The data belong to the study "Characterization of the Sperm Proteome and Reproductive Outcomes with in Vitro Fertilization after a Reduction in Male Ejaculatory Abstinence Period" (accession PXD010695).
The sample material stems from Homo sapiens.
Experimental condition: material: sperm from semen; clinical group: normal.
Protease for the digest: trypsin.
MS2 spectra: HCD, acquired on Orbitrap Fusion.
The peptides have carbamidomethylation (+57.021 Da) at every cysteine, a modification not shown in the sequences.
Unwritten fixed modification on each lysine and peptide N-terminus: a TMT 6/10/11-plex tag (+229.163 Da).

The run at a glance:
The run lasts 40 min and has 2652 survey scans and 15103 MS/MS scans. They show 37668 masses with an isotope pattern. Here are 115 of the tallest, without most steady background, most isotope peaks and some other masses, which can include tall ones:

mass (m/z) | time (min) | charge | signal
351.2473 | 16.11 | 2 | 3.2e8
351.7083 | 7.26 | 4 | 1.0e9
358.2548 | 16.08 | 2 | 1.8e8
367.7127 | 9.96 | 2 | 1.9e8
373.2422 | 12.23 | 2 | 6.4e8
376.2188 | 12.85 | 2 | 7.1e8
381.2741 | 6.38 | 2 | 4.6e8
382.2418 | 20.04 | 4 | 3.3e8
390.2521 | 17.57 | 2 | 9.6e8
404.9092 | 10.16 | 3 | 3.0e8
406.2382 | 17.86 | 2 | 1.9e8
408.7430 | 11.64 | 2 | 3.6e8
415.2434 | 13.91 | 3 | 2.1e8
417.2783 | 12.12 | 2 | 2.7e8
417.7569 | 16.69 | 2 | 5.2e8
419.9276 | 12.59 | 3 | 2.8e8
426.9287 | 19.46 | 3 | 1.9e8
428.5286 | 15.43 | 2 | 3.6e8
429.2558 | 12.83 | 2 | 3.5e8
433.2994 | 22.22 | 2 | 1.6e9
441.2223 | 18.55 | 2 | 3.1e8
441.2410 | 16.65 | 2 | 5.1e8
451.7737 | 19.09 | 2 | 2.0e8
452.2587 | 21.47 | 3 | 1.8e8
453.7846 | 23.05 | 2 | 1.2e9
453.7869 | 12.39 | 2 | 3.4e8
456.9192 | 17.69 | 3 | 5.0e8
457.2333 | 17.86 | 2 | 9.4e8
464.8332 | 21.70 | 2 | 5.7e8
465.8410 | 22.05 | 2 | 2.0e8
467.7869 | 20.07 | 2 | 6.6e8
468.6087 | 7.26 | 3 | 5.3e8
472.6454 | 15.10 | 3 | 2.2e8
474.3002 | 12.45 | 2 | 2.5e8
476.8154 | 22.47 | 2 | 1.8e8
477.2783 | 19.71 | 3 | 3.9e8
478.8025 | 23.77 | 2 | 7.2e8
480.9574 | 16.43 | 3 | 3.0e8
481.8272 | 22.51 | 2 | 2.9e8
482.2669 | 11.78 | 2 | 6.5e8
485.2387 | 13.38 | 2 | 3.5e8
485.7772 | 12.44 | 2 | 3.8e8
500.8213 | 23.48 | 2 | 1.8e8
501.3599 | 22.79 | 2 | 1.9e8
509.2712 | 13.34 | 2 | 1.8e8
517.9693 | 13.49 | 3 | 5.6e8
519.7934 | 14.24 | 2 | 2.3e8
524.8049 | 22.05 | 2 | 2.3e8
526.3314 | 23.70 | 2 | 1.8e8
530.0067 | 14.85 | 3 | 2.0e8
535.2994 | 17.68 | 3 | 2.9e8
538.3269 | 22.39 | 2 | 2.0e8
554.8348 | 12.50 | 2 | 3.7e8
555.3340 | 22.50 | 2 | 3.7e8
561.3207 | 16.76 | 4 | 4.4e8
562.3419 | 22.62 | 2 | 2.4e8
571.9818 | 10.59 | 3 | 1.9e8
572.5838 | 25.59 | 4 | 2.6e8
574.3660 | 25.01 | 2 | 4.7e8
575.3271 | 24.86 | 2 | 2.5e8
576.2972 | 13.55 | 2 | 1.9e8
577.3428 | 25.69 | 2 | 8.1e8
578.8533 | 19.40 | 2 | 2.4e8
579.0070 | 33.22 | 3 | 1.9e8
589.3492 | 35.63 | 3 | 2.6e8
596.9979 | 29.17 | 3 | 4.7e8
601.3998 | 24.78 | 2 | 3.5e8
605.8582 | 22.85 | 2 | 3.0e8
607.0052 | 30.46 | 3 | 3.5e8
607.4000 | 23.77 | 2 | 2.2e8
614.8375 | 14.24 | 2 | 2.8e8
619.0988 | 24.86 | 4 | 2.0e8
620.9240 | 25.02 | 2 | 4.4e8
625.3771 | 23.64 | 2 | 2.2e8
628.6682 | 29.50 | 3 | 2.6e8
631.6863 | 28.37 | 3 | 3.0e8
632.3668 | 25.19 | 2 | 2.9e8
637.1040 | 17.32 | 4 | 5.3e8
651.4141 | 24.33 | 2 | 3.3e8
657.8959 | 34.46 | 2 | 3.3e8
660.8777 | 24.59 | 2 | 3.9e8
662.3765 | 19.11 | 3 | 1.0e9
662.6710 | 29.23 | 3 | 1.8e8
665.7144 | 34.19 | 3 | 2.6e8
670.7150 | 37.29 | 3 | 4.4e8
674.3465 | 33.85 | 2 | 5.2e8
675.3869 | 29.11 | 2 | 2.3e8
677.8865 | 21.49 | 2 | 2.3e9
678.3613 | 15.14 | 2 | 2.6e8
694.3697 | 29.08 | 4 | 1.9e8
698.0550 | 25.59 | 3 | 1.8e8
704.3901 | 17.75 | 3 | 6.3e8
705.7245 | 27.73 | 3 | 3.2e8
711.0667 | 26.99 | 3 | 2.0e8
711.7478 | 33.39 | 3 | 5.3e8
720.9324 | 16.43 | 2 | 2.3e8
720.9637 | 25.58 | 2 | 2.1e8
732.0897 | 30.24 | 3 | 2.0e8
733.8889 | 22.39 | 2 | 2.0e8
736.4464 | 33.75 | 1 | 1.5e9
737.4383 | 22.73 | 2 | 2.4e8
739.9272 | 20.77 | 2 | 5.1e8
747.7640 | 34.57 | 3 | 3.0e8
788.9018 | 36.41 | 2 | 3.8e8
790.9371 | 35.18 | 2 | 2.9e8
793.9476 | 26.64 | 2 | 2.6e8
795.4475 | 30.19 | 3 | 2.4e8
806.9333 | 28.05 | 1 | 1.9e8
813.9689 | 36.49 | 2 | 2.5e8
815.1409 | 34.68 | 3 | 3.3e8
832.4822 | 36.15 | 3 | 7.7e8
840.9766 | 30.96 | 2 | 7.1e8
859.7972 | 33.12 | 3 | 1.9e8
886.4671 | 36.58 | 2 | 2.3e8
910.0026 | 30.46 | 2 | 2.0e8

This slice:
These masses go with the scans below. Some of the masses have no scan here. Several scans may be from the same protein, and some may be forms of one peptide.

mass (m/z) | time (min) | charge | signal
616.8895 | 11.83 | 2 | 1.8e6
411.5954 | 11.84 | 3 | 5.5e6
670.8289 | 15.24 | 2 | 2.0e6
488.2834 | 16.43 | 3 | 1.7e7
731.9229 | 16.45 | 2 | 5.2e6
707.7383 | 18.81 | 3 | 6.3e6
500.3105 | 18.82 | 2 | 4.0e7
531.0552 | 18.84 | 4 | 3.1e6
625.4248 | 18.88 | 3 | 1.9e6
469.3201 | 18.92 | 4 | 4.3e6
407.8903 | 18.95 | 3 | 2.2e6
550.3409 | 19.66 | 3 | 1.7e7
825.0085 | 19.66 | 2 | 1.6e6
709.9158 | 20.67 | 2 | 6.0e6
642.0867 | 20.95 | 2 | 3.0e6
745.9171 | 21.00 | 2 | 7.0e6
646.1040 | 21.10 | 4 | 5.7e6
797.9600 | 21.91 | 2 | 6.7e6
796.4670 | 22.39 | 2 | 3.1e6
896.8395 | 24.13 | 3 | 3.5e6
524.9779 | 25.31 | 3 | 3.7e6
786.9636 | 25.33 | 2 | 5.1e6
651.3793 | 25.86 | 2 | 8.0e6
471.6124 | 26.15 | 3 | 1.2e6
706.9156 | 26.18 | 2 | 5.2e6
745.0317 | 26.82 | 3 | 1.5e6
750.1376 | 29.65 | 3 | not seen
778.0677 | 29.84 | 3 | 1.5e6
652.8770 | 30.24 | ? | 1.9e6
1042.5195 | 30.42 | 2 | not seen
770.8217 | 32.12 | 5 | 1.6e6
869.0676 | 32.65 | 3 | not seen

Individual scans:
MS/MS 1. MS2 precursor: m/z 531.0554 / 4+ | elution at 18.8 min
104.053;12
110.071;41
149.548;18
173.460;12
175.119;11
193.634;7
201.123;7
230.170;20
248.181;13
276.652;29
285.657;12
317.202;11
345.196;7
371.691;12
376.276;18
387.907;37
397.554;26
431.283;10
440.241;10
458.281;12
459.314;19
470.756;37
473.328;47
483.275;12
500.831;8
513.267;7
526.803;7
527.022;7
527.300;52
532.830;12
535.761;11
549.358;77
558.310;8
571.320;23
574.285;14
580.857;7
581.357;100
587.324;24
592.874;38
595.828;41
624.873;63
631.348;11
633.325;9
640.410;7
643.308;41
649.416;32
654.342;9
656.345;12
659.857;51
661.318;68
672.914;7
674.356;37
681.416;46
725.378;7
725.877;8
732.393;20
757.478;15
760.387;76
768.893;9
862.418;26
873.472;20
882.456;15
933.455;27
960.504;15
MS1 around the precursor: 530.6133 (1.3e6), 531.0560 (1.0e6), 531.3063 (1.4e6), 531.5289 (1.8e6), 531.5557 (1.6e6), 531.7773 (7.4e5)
Top candidate: SPCSVLSPM[Oxidation]SKPK [99%]
Labelled peaks:
y6^2: 581.36
y6-CH4SO^2: 549.36
b5: 760.39
b4: 661.32
y7^2: 624.87
y2: 473.33
y8^2: 681.42
b4-H2O: 643.31
y7-CH4SO^2: 592.87
y6^3: 387.91
y8-CH4SO^2: 649.42
b6: 873.47
tag ion: 230.17
a5: 732.39
y4^2: 459.31
y1: 376.28
b7: 960.50
b3: 574.29
Imm-M: 104.05
y5^2: 532.83
b1: 317.20
a4: 633.33
y5-CH4SO^2: 500.83
internal LS: 201.12
parent-NH3^4: 526.80

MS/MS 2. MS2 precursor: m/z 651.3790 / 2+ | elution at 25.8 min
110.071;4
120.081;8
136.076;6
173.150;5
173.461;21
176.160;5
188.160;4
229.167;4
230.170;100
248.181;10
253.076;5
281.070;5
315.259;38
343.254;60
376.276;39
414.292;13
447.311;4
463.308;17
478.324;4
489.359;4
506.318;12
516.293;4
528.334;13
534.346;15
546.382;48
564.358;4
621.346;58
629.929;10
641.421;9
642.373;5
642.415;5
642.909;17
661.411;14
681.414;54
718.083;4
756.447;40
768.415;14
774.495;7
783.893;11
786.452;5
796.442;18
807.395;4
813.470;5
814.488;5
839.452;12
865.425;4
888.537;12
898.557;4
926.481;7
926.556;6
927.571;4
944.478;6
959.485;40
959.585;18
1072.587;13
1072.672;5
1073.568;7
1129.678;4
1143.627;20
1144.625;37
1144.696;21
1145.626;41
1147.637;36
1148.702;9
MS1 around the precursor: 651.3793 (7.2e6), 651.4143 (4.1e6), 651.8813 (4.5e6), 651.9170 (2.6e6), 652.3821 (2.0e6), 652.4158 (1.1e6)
Top candidate: IYDFASK [99%]
Labelled peaks:
tag ion: 230.17
b1: 343.25
b3: 621.35
y4: 681.41
y1: 376.28
a1: 315.26
y5: 796.44
y2: 463.31
y3: 534.35
b4: 768.42
b2: 506.32
b5: 839.45
Imm-F: 120.08
b6: 926.48
Imm-Y: 136.08
parent-H2O^2: 642.37
a2: 478.32

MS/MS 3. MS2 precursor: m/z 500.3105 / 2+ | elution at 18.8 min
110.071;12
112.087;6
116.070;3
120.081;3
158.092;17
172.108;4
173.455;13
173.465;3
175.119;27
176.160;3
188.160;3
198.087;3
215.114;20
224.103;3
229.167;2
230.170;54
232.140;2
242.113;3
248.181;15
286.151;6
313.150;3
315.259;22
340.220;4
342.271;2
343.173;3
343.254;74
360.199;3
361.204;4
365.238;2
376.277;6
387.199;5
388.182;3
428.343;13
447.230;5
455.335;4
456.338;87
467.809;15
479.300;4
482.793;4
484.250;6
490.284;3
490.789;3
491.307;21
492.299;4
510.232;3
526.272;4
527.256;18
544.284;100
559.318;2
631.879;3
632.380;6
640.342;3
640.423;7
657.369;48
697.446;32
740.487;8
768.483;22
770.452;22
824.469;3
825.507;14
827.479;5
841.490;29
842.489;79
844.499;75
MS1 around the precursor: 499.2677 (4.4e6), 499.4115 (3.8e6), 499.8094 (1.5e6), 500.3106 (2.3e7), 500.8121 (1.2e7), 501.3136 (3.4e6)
Top candidate: LIPSGAGR [98%]
Labelled peaks:
y6: 544.28
b2: 456.34
b1: 343.25
tag ion: 230.17
y7: 657.37
b5: 697.45
y1: 175.12
b6: 768.48
a1: 315.26
parent-H2O^2: 491.31
y2-NH3: 215.11
y6-NH3: 527.26
y1-NH3: 158.09
b7: 825.51
a2: 428.34
a6: 740.49
b4: 640.42
Imm-R-NH3: 112.09
y3-NH3: 286.15
y5: 447.23
y6-H2O: 526.27
internal PSGA: 313.15
y4-NH3: 343.17
y7-NH3: 640.34
y4: 360.20
internal PSG: 242.11
internal PSG-H2O: 224.10
y2: 232.14

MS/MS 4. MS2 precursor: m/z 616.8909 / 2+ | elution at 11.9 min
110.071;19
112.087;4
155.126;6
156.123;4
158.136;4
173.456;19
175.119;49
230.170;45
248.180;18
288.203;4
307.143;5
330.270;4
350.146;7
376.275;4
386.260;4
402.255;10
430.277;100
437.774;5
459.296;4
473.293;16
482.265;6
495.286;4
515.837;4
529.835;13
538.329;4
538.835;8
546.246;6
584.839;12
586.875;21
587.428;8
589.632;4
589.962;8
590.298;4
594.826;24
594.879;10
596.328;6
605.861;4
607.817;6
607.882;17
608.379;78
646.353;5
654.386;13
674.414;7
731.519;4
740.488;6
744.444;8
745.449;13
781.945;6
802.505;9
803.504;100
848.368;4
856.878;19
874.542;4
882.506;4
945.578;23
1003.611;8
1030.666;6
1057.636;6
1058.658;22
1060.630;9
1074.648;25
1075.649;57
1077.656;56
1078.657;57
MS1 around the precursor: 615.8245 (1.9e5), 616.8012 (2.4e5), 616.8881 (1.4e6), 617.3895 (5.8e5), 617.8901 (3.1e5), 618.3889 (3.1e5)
Top candidate: KTDAAIR [95%]
Labelled peaks:
y4: 430.28
b3: 803.50
parent-NH3^2: 608.38
y1: 175.12
tag ion: 230.17
b5: 945.58
b6: 1058.66
parent-H2O^2: 607.88
b5^2: 473.29
b6^2: 529.84
b1: 587.43
a6: 1030.67
y6: 646.35
b4^2: 437.77
b4: 874.54
y2: 288.20
Imm-R-NH3: 112.09

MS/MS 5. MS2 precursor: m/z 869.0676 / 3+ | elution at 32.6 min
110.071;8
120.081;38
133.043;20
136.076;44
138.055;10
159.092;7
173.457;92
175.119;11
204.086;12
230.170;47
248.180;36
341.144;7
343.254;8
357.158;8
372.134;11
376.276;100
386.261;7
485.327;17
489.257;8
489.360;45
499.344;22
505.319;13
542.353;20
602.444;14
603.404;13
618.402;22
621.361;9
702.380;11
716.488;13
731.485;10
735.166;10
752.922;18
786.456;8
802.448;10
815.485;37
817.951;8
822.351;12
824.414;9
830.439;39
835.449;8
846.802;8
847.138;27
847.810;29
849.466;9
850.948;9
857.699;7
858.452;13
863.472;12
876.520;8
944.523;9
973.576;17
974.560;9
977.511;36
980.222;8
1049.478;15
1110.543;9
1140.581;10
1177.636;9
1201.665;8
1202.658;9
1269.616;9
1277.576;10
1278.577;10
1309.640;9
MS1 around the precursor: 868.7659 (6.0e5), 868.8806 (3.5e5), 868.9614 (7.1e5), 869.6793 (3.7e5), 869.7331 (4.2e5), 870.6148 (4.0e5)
Top candidate: unknown

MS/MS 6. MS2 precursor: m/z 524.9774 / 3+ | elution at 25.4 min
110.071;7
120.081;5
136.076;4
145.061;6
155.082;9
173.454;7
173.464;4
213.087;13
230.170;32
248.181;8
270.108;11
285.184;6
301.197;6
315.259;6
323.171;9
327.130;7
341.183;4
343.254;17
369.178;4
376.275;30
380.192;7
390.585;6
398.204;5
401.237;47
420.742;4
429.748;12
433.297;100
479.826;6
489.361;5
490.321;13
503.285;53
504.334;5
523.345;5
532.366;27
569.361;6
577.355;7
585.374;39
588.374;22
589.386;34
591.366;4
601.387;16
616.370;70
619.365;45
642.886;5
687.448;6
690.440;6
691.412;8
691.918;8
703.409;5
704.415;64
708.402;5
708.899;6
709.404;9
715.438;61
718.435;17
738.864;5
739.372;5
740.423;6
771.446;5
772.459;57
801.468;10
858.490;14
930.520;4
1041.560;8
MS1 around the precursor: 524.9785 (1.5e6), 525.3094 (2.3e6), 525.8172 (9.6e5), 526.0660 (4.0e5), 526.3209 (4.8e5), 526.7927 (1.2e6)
Top candidate: ICIVGPN[Deamidated]GVGK [99%]
Labelled peaks:
y2: 433.30
b3: 616.37
y5: 704.42
b4: 715.44
b5: 772.46
b2: 503.29
y6^2: 401.24
y4: 589.39
tag ion: 230.17
y1: 376.28
y3: 532.37
a3: 588.37
b1: 343.25
y7: 858.49
internal PN[Deamidated]: 213.09
y7^2: 429.75
internal GPN[Deamidated]: 270.11
y6: 801.47
internal GP: 155.08
b8: 1041.56
internal GPN[Deamidated]G: 327.13
a4: 687.45
a1: 315.26
internal VGPN[Deamidated]: 369.18

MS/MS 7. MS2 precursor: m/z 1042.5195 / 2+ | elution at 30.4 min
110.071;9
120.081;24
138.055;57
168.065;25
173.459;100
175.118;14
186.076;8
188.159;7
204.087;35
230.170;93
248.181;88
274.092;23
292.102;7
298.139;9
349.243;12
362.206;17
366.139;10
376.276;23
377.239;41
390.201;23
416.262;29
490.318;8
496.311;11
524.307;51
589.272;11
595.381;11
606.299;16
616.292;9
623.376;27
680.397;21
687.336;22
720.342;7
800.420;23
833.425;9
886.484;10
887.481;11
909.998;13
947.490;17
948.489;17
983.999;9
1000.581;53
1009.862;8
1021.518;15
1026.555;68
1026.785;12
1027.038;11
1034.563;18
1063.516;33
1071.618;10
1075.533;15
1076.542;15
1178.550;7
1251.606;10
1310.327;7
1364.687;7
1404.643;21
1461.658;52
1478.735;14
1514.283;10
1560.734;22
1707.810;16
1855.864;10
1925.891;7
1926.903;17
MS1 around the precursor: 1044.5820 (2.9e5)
Top candidate: FFVGPEDTEINPGNYR [99%]
Labelled peaks:
tag ion: 230.17
y13: 1461.66
b2: 524.31
b1: 377.24
y9: 1063.52
b3: 623.38
Imm-F: 120.08
y14: 1560.73
b4: 680.40
y12: 1404.64
y15: 1707.81
y5: 606.30
b7: 1021.52
y1: 175.12
b11: 1478.74
a1: 349.24
y5-NH3: 589.27
a2: 496.31
a3: 595.38
b9: 1251.61
y7: 833.43
y10: 1178.55
b10: 1364.69
y6: 720.34

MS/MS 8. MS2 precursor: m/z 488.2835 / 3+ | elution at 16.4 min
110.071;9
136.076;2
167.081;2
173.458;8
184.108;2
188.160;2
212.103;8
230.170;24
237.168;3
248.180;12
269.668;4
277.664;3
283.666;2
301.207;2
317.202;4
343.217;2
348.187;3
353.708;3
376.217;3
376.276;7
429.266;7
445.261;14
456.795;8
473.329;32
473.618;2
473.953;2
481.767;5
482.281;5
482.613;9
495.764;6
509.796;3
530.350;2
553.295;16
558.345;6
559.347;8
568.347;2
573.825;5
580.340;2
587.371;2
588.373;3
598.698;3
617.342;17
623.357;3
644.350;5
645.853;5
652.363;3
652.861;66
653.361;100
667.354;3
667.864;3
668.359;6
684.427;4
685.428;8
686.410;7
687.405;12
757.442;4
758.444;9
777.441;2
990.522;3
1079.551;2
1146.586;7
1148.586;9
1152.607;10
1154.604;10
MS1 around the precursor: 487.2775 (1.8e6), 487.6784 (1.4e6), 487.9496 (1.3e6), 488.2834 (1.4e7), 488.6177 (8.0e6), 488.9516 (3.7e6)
Top candidate: QSLVDM[Oxidation]APK [90%]
Labelled peaks:
y2: 473.33
tag ion: 230.17
b2: 445.26
parent-H2O^3 isotope: 482.61
y1: 376.28
b3: 558.35
parent-H2O^3: 482.28
y2^2: 237.17
b7: 990.52
y7^2: 509.80
a3: 530.35

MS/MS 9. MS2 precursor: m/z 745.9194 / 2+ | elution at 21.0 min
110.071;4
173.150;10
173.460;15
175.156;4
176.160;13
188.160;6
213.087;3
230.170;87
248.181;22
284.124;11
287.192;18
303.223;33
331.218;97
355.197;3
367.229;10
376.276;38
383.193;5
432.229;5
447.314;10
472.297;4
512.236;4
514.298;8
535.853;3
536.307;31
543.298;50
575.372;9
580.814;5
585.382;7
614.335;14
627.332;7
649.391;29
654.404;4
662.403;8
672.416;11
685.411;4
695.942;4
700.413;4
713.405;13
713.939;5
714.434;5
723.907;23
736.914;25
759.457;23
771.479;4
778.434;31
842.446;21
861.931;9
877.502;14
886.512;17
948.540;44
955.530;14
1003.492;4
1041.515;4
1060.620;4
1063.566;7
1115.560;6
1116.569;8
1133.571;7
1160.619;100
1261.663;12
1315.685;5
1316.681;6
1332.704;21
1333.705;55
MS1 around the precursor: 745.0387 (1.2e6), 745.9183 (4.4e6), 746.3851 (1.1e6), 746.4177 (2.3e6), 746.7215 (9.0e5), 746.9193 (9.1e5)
Top candidate: TPDAVELCK [99%]
Labelled peaks:
y8: 1160.62
b1: 331.22
tag ion: 230.17
b3: 543.30
y6: 948.54
y1: 376.28
a1: 303.22
y2: 536.31
y4: 778.43
y3: 649.39
parent-H2O^2: 736.91
b6: 842.45
b7: 955.53
b4: 614.34
y5: 877.50
b5: 713.41
internal PDA: 284.12
b8 isotope: 1116.57
y7: 1063.57
b8: 1115.56
y8^2: 580.81
internal PDAV: 383.19
a5: 685.41
internal PDAVE: 512.24
internal PD: 213.09

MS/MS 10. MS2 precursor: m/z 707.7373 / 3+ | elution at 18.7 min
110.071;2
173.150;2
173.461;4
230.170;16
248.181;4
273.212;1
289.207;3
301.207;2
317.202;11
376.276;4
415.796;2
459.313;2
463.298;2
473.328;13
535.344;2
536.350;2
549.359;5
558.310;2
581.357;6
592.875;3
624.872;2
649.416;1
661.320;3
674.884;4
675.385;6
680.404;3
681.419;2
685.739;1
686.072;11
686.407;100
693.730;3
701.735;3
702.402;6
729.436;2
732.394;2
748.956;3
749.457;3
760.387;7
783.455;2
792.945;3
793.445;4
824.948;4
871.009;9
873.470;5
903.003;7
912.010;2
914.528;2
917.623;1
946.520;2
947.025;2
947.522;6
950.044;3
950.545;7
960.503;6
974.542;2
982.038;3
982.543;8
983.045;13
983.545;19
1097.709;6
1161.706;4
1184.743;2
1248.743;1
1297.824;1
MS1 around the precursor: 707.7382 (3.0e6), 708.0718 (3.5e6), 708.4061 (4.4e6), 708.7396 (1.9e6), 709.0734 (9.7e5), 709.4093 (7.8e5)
The same neutral mass as scan 1, in a different charge state and at about the same time. Recurring here: scan 1's b6, b7, y1, y2, y4^2, y6^2, y7^2 and y8^2.
Top candidate: SPCSVLSPM[Oxidation]SKPK [99%]
Labelled peaks:
parent-CH4SO^3: 686.41
tag ion: 230.17
y2: 473.33
b1: 317.20
y12-CH4SO^2: 871.01
b5: 760.39
y12^2: 903.00
y6^2: 581.36
b7: 960.50
y6-CH4SO: 1097.71
y6-CH4SO^2: 549.36
b6: 873.47
y1: 376.28
y6: 1161.71
b11^2: 824.95
y7-CH4SO^2: 592.88
b4: 661.32
a1: 289.21
parent-H2O^3: 701.74
y7^2: 624.87
y3^2: 415.80
a5: 732.39
y7-CH4SO: 1184.74
y4^2: 459.31
y8^2: 681.42
y8-CH4SO^2: 649.42
y7: 1248.74
y4: 917.62
y8-CH4SO: 1297.82

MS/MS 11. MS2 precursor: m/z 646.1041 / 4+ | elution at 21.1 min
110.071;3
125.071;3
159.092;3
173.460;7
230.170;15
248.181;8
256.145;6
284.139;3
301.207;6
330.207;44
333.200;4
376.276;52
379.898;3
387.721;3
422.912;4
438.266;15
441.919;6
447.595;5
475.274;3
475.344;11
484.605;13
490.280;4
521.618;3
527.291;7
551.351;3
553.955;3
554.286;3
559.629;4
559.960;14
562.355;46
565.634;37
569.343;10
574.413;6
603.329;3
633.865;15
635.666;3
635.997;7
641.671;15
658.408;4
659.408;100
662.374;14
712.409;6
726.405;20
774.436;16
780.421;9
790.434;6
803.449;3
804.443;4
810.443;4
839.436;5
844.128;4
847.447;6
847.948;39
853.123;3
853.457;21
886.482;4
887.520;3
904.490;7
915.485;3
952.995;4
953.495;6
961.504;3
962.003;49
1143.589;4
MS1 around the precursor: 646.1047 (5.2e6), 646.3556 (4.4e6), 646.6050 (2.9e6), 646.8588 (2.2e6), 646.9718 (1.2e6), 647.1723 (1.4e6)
Top candidate: AHLNDKEGQQDLDPWK [99%]
Labelled peaks:
y3: 659.41
y1: 376.28
b13^2: 962.00
y2: 562.36
y3^2: 330.21
b11^2: 847.95
b11^3: 565.63
b9^2: 726.41
y4: 774.44
b7^2: 633.87
b2: 438.27
tag ion: 230.17
b13^3: 641.67
b8^2: 662.37
b9^3: 484.61
b6^2: 569.34
b5: 780.42
b10^3: 527.29
b12^2: 904.49
b8^3: 441.92
b13-NH3^2: 953.50
internal PW-CO: 256.15
b1: 301.21
b10^2: 790.43
b11-NH3^2: 839.44
b4^2: 333.20
b7^3: 422.91
b13-H2O^2: 953.00
y4^2: 387.72
b3: 551.35
internal PW: 284.14
Imm-W: 159.09
y5: 887.52
Imm-H: 110.07
b12^3: 603.33
b6^3: 379.90

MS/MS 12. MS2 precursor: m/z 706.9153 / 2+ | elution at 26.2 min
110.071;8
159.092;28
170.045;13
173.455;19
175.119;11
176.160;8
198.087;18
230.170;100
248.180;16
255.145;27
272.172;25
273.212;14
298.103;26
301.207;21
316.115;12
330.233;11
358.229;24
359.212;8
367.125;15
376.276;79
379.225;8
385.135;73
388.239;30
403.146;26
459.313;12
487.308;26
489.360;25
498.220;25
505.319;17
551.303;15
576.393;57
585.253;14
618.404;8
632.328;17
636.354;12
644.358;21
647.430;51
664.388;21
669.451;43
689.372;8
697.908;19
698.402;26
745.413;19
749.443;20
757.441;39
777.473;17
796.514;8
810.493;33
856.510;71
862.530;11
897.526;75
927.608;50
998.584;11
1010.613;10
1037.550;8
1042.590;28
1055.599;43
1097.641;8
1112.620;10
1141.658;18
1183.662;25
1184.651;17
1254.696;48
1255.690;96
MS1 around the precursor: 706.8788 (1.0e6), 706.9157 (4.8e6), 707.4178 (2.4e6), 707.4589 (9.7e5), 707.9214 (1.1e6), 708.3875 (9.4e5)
Top candidate: QGGTALVWVPR [98%]
Labelled peaks:
tag ion: 230.17
b7: 856.51
y10: 1055.60
b6: 757.44
Imm-W: 159.09
b8: 1042.59
y2-NH3: 255.15
parent-NH3^2: 698.40
y2: 272.17
b1: 358.23
b5: 644.36
parent-H2O^2: 697.91
b9: 1141.66
a1: 330.23
y1: 175.12
y9: 998.58

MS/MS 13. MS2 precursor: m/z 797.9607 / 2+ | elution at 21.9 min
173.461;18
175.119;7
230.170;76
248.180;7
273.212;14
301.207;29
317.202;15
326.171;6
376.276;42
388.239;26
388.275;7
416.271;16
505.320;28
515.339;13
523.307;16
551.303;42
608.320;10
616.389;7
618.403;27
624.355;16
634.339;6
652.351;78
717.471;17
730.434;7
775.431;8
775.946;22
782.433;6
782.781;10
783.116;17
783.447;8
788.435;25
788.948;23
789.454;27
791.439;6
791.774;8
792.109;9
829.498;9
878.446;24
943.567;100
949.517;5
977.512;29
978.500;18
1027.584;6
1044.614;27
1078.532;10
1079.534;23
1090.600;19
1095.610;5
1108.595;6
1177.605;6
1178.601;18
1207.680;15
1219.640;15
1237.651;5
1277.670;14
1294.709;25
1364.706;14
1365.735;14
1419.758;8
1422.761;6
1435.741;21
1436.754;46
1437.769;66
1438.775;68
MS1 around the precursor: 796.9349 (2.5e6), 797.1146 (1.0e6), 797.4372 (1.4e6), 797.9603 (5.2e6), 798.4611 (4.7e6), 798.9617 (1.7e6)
Top candidate: ASYTPEVIEK [99%]
Labelled peaks:
y6: 943.57
b4: 652.35
tag ion: 230.17
b3: 551.30
y1: 376.28
b1: 301.21
b7: 977.51
y2: 505.32
parent-H2O^2 isotope: 789.45
y3: 618.40
y7: 1044.61
b2: 388.24
y9: 1294.71
b6: 878.45
parent-H2O^2: 788.95
b8: 1090.60
y4: 717.47
a3: 523.31
a4: 624.36
b9: 1219.64
y8: 1207.68
a1: 273.21
y7-NH3: 1027.58
internal PEV: 326.17
b4-H2O: 634.34
a7: 949.52
Apparently also in the isolation window: SVVTGGVQSVMGSR (2+, m/z 796.93): y1 175.12, b2 416.27, b3 515.34, b4 616.39, b6 730.43, b7 829.50, y11 1078.53, y12 1177.61

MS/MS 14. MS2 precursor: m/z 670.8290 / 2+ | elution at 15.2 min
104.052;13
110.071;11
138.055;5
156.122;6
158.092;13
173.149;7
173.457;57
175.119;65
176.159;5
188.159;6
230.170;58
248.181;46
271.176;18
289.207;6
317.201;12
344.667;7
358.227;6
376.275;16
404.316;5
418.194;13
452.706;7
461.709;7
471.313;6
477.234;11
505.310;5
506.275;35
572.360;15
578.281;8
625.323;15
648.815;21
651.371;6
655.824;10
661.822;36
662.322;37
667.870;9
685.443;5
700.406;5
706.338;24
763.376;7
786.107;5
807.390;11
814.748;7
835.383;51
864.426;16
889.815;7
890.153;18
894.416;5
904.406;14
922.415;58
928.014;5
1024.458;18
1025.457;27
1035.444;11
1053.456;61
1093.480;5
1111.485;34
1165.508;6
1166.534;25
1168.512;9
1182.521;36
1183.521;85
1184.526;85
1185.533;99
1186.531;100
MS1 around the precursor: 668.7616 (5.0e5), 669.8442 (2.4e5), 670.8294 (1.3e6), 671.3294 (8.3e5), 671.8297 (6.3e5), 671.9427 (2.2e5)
Top candidate: SCTQESMLR [99%]
Labelled peaks:
y1: 175.12
b7: 1053.46
b6: 922.42
tag ion: 230.17
b5: 835.38
parent-NH3^2: 662.32
parent-H2O^2: 661.82
y4: 506.28
a7: 1025.46
b8: 1166.53
b4: 706.34
y2-NH3: 271.18
y8: 1024.46
y7: 864.43
b6-H2O: 904.41
Imm-M: 104.05
y1-NH3: 158.09
b1: 317.20
b7-H2O: 1035.44
a5: 807.39
b2: 477.23
b3: 578.28
y6: 763.38
a1: 289.21
a6: 894.42

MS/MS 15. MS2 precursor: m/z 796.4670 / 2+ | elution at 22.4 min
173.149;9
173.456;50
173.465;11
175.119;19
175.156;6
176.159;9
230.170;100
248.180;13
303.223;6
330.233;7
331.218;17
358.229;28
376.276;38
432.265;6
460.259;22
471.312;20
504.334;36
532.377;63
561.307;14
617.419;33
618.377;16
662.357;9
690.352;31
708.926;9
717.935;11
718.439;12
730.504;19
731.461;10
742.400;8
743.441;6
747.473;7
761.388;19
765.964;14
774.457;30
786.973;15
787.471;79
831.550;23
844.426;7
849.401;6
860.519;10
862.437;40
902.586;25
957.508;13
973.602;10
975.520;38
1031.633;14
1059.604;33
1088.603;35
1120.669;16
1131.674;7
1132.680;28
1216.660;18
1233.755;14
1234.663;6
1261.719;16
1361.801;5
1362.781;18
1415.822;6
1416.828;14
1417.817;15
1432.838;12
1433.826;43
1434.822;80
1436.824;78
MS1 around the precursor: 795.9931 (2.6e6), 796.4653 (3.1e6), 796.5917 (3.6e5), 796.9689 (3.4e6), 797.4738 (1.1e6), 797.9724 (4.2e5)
Top candidate: TETEATLLQK [99%]
Labelled peaks:
tag ion: 230.17
b6: 862.44
b7: 975.52
y1: 376.28
y2: 504.33
b8: 1088.60
y3: 617.42
b4: 690.35
y8: 1132.68
y6: 902.59
y5: 831.55
b2: 460.26
b5: 761.39
y4: 730.50
b9: 1216.66
b1: 331.22
y9: 1261.72
y7: 1031.63
b3: 561.31
b7-H2O: 957.51
a4: 662.36
b6-H2O: 844.43
a1: 303.22
a2: 432.27
Apparently also in the isolation window: QIFLGGVDKR (2+, m/z 795.99): y1 175.12, b2 471.31, y2 532.38, b3 618.38, b4 731.46, y6 860.52, y7 973.60, b8 1059.60, y8 1120.67, y9 1233.76

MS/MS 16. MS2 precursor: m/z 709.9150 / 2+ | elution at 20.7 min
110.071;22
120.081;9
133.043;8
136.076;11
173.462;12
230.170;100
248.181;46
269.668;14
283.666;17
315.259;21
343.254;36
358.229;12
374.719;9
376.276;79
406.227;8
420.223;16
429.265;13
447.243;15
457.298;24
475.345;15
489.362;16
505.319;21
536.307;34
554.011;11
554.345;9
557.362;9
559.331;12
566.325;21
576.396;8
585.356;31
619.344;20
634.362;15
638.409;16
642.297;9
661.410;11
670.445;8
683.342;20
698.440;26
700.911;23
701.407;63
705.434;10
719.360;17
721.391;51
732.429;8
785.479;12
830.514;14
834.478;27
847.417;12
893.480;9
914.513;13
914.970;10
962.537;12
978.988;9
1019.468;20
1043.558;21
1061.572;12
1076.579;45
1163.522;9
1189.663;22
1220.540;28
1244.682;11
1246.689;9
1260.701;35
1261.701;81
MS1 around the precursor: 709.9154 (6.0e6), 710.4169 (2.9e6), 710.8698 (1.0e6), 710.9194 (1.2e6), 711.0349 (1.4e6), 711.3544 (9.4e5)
Top candidate: LNQLSEEK [99%]
Labelled peaks:
tag ion: 230.17
y1: 376.28
parent-NH3^2: 701.41
y4: 721.39
y7: 1076.58
b1: 343.25
b3: 585.36
y5: 834.48
b4: 698.44
b2: 457.30
parent-H2O^2: 700.91
y2: 505.32
b7: 1043.56
a1: 315.26
y3: 634.36
b6: 914.51
y6: 962.54
b5: 785.48
a3: 557.36
a4: 670.45

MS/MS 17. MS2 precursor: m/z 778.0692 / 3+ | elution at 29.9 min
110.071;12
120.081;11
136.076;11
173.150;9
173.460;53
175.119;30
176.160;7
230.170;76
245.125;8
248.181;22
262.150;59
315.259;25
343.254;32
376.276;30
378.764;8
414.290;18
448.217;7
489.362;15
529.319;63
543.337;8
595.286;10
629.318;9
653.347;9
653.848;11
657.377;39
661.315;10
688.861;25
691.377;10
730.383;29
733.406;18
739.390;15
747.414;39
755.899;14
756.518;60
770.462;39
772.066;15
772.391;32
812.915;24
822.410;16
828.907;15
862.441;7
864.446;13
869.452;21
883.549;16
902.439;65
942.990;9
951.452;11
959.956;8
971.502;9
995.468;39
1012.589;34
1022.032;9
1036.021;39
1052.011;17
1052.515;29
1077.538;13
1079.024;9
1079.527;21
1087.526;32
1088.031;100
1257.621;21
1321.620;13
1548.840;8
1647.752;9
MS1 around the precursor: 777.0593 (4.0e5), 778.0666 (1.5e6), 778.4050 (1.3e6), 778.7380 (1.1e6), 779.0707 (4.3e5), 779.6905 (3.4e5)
Top candidate: IADFGMCKENIFGESR [99%]
Labelled peaks:
tag ion: 230.17
y13^2: 902.44
b3: 529.32
y2: 262.15
b14^2: 1036.02
y15^2: 995.47
parent-NH3^3: 772.39
b1: 343.25
y1: 175.12
a1: 315.26
b10^2: 812.92
b15^2: 1079.53
b11^2: 869.45
b5: 733.41
b2: 414.29
y7: 822.41
y12^2: 828.91
parent-H2O^3: 772.07
b9^2: 755.90
b6: 864.45
Imm-F: 120.08
y8: 951.45
b8^2: 691.38
y5: 595.29
b13^2: 971.50
b12^2: 942.99
y2-NH3: 245.13
y14^2: 959.96
y4: 448.22

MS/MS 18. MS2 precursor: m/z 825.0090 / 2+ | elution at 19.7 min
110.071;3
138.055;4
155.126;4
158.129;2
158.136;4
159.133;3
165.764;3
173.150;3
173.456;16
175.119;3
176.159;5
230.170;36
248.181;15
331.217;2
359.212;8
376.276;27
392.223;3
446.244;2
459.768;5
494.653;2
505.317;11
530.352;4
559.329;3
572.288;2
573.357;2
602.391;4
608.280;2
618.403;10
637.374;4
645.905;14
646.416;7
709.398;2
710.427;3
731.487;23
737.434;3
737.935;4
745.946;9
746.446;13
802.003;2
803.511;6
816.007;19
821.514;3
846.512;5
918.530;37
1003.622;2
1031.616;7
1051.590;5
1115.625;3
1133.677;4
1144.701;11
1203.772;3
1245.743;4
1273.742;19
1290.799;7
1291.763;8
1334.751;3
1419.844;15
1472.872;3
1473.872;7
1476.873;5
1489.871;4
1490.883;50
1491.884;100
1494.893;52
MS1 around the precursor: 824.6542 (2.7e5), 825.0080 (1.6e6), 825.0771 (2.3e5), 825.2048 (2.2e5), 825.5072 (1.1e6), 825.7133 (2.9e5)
Top candidate: ESKDILEK [99%]
Labelled peaks:
b4: 918.53
tag ion: 230.17
y1: 376.28
y4: 731.49
b7: 1273.74
parent-H2O^2: 816.01
y7^2: 645.91
b6: 1144.70
y2: 505.32
y3: 618.40
b1: 359.21
b5: 1031.62
y7: 1290.80
b3: 803.51
b4^2: 459.77
y5: 846.51
b7^2: 637.37
y6^2: 602.39
a7: 1245.74
y6: 1203.77
a5: 1003.62
b2: 446.24
a1: 331.22

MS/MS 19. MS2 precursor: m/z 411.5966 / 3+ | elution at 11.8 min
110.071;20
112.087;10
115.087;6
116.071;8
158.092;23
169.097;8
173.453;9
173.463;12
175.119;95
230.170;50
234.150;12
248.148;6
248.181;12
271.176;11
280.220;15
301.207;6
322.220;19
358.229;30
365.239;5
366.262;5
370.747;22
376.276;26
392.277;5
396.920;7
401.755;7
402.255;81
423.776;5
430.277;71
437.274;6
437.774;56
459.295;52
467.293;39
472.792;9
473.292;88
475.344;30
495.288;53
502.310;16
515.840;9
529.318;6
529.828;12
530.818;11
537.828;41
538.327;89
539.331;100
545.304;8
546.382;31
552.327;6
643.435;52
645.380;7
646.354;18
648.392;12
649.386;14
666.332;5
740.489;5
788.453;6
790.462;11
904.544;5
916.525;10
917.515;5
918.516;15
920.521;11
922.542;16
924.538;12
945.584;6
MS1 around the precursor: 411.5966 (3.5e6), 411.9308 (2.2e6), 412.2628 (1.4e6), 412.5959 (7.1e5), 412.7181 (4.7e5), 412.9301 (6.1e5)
The same neutral mass as scan 4, at another charge and at about the same time. Shared peaks include scan 4's b4^2, b5, b5^2, y1, y4 and y6.
Top candidate: KTDAAIR [99%]
Labelled peaks:
y1: 175.12
b5^2: 473.29
b3^2: 402.26
y4: 430.28
b4^2: 437.77
tag ion: 230.17
y1-NH3: 158.09
y6: 646.35
y2-NH3: 271.18
Imm-R-NH3: 112.09
y5: 545.30
b5: 945.58

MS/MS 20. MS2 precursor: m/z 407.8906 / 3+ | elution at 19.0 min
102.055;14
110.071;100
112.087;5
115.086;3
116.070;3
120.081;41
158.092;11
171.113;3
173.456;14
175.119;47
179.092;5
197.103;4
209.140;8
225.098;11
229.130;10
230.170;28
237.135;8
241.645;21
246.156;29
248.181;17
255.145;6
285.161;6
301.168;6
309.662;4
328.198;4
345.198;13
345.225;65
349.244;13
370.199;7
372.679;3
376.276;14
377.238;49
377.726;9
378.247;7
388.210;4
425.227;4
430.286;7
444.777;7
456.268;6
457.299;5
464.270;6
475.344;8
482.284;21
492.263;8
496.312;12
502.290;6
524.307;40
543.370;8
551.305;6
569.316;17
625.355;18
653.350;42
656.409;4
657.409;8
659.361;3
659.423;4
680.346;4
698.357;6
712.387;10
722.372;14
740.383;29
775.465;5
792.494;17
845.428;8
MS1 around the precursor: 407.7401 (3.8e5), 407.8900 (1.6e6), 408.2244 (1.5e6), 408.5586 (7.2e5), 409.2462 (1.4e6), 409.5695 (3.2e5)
Top candidate: FFESHVAR [99%]
Labelled peaks:
Imm-H: 110.07
y3: 345.23
b1: 377.24
y1: 175.12
b3: 653.35
Imm-F: 120.08
b2: 524.31
b4: 740.38
y2: 246.16
tag ion: 230.17
y4: 482.28
y4^2: 241.65
a3: 625.36
y5: 569.32
b4-H2O: 722.37
Imm-E: 102.06
a1: 349.24
a2: 496.31
internal SH: 225.10
y1-NH3: 158.09
y2-NH3: 229.13
a4: 712.39
y7: 845.43
internal HV-CO: 209.14
internal HV: 237.14
y4-H2O: 464.27
y6: 698.36
y5^2: 285.16
y5-H2O: 551.31
Imm-R-NH3: 112.09
internal SH-CO: 197.10
y3-NH3: 328.20
y6-H2O: 680.35
internal VA: 171.11

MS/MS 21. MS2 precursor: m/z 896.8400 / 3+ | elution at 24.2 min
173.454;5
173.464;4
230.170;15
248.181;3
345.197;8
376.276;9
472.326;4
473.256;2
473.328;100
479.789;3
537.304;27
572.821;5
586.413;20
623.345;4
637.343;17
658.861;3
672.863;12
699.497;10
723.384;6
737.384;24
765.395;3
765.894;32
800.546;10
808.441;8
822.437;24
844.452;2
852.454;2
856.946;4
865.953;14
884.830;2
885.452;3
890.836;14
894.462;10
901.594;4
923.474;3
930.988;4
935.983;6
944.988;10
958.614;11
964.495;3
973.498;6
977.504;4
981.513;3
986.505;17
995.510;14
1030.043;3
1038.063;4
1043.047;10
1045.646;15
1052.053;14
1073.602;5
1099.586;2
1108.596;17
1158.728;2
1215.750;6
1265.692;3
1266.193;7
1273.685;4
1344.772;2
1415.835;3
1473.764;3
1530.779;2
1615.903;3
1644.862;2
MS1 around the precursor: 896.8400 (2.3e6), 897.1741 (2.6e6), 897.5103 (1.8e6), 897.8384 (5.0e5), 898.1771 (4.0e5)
Top candidate: DQQKDAEAEGLSGTTLLPK [99%]
Labelled peaks:
y2: 473.33
b10^2: 765.89
b5^2: 537.30
b11^2: 822.44
b9^2: 737.38
y3: 586.41
b15-H2O^2: 986.51
b17^2: 1108.60
b7^2: 637.34
y8: 1045.65
tag ion: 230.17
b16^2: 1052.05
b12^2: 865.95
parent-H2O^3: 890.84
b15^2: 995.51
b8^2: 672.86
y7: 958.61
b16-H2O^2: 1043.05
y4: 699.50
b14^2: 944.99
b13^2: 894.46
y5: 800.55
y1: 376.28
b1: 345.20
b14-H2O^2: 935.98
y10: 1215.75
b6^2: 572.82
b5: 1073.60
y6: 901.59
b12-H2O^2: 856.95
b7: 1273.69
y14: 1615.90
b9: 1473.76
b13-H2O^2: 885.45
y12: 1415.84
b4^2: 479.79
b17-H2O^2: 1099.59
b10: 1530.78
b2: 473.26
y9: 1158.73

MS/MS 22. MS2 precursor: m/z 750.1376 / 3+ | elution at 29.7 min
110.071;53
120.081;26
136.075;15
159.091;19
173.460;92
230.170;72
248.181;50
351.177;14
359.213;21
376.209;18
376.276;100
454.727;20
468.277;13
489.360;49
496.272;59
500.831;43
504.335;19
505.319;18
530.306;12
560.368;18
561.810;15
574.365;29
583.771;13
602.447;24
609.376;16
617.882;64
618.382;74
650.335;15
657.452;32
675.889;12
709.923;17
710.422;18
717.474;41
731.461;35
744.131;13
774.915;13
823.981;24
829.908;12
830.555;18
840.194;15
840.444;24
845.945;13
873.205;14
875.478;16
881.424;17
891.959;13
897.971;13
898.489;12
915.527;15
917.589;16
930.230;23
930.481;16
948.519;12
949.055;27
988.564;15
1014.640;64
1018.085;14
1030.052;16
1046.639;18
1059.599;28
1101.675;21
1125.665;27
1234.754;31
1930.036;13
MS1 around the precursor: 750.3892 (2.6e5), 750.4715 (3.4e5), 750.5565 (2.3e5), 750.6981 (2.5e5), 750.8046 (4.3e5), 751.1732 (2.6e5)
Top candidate: KLAQTFSPSIDILK [99%]
Labelled peaks:
y1: 376.28
b7^2 isotope: 618.38
tag ion: 230.17
b7^2: 617.88
y7: 1014.64
y2: 489.36
b5^2: 500.83
y4: 717.47
b7: 1234.75
b6^2: 574.37
Imm-F: 120.08
b11^2: 823.98
y3: 602.45
y8: 1101.68
b9^2 isotope: 710.42
y5: 830.56
b9^2: 709.92
b7-NH3^2: 609.38
y6: 917.59
parent-H2O^3: 744.13

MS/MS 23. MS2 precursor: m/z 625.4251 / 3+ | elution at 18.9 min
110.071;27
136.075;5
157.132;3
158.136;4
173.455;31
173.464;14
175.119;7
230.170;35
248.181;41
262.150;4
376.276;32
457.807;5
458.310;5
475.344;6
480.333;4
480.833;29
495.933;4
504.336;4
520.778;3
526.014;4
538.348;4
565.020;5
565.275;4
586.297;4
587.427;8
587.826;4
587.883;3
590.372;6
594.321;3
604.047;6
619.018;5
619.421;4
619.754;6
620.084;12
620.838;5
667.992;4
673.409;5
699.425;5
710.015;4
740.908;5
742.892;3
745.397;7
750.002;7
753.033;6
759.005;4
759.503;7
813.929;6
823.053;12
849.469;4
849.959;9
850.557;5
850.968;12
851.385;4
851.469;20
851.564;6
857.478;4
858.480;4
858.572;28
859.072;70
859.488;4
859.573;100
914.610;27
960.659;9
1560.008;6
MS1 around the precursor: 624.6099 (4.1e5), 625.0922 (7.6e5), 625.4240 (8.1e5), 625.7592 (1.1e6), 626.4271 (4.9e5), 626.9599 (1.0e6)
Top candidate: KIVDNLKK [99%]
Labelled peaks:
tag ion: 230.17
y1: 376.28
y4^2: 480.83
b4: 914.61
parent-NH3^3 isotope: 620.08
y4: 960.66
b1: 587.43
b7^2: 750.00
parent-NH3^3: 619.75
b4^2 isotope: 458.31
b4^2: 457.81
parent-H2O^3: 619.42
y5^2: 538.35
y6^2: 587.88

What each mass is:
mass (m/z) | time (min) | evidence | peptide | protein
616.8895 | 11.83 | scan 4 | KTDAAIR | CCDC40
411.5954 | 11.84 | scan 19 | KTDAAIR | CCDC40
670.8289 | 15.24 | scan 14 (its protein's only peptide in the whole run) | SCTQESMLR | ATP8A2 (rests on one peptide)
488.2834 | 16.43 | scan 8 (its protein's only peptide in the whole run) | QSLVDM[Oxidation]APK | POLR2E (rests on one peptide)
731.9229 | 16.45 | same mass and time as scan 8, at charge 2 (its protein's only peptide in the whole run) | QSLVDM[Oxidation]APK | POLR2E (rests on one peptide)
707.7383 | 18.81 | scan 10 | SPCSVLSPM[Oxidation]SKPK | CIMIP2A
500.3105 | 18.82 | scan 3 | LIPSGAGR | RABAC1
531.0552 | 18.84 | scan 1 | SPCSVLSPM[Oxidation]SKPK | CIMIP2A
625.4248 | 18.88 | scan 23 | KIVDNLKK | CFAP44
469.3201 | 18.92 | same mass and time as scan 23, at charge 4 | KIVDNLKK | CFAP44
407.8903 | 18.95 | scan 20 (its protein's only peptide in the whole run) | FFESHVAR | CXCL12 (rests on one peptide)
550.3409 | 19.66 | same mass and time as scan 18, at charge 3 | ESKDILEK | PRKCD
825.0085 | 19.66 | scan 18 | ESKDILEK | PRKCD
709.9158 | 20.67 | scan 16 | LNQLSEEK | CCDC40
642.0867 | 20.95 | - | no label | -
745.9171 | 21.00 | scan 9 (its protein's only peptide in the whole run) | TPDAVELCK | SLC33A1 (rests on one peptide)
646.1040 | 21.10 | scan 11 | AHLNDKEGQQDLDPWK | CIMIP4
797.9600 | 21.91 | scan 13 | ASYTPEVIEK | CIMIP4
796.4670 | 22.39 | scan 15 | TETEATLLQK | CCDC40
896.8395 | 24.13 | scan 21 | DQQKDAEAEGLSGTTLLPK | RABAC1
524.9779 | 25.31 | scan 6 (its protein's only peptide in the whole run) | ICIVGPN[Deamidated]GVGK | ABCF1 (rests on one peptide)
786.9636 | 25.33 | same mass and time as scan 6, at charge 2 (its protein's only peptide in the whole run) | ICIVGPN[Deamidated]GVGK | ABCF1 (rests on one peptide)
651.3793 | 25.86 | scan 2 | IYDFASK | CFAP44
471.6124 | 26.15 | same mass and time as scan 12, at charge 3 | QGGTALVWVPR | CFAP44
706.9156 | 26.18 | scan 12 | QGGTALVWVPR | CFAP44
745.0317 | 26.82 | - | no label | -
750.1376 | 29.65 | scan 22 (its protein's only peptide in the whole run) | KLAQTFSPSIDILK | THNSL1 (rests on one peptide)
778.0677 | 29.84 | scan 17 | IADFGMCKENIFGESR | PRKCD
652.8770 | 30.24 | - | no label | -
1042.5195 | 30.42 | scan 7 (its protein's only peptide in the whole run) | FFVGPEDTEINPGNYR | PPIP5K2 (rests on one peptide)
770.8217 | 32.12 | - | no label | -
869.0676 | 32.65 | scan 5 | no label | -

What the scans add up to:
- Scans 2, 12 and 23: 3 peptides of Cilia- and flagella-associated protein 44 (CFAP44, Q96MT7). These scans cover residues 496-502, 512-522 and 1571-1578 of its 1854 residues.
- Scans 3 and 21: 2 peptides of Prenylated Rab acceptor protein 1 (RABAC1, Q9UI14). These scans cover residues 6-32 of its 185 residues.
- Scans 4, 15, 16 and 19: 3 peptides of Coiled-coil domain-containing protein 40 (CCDC40, Q4G0X9). These scans cover residues 558-567, 627-633 and 886-893 of its 1142 residues.
- Scans 11 and 13: 2 peptides of Ciliary microtubule inner protein 4 (CIMIP4, O43247). These scans cover residues 15-30 and 223-232 of its 280 residues.
- Scans 17 and 18: 2 peptides of Protein kinase C delta type (PRKCD, Q05655). These scans cover residues 489-504 and 574-581 of its 676 residues.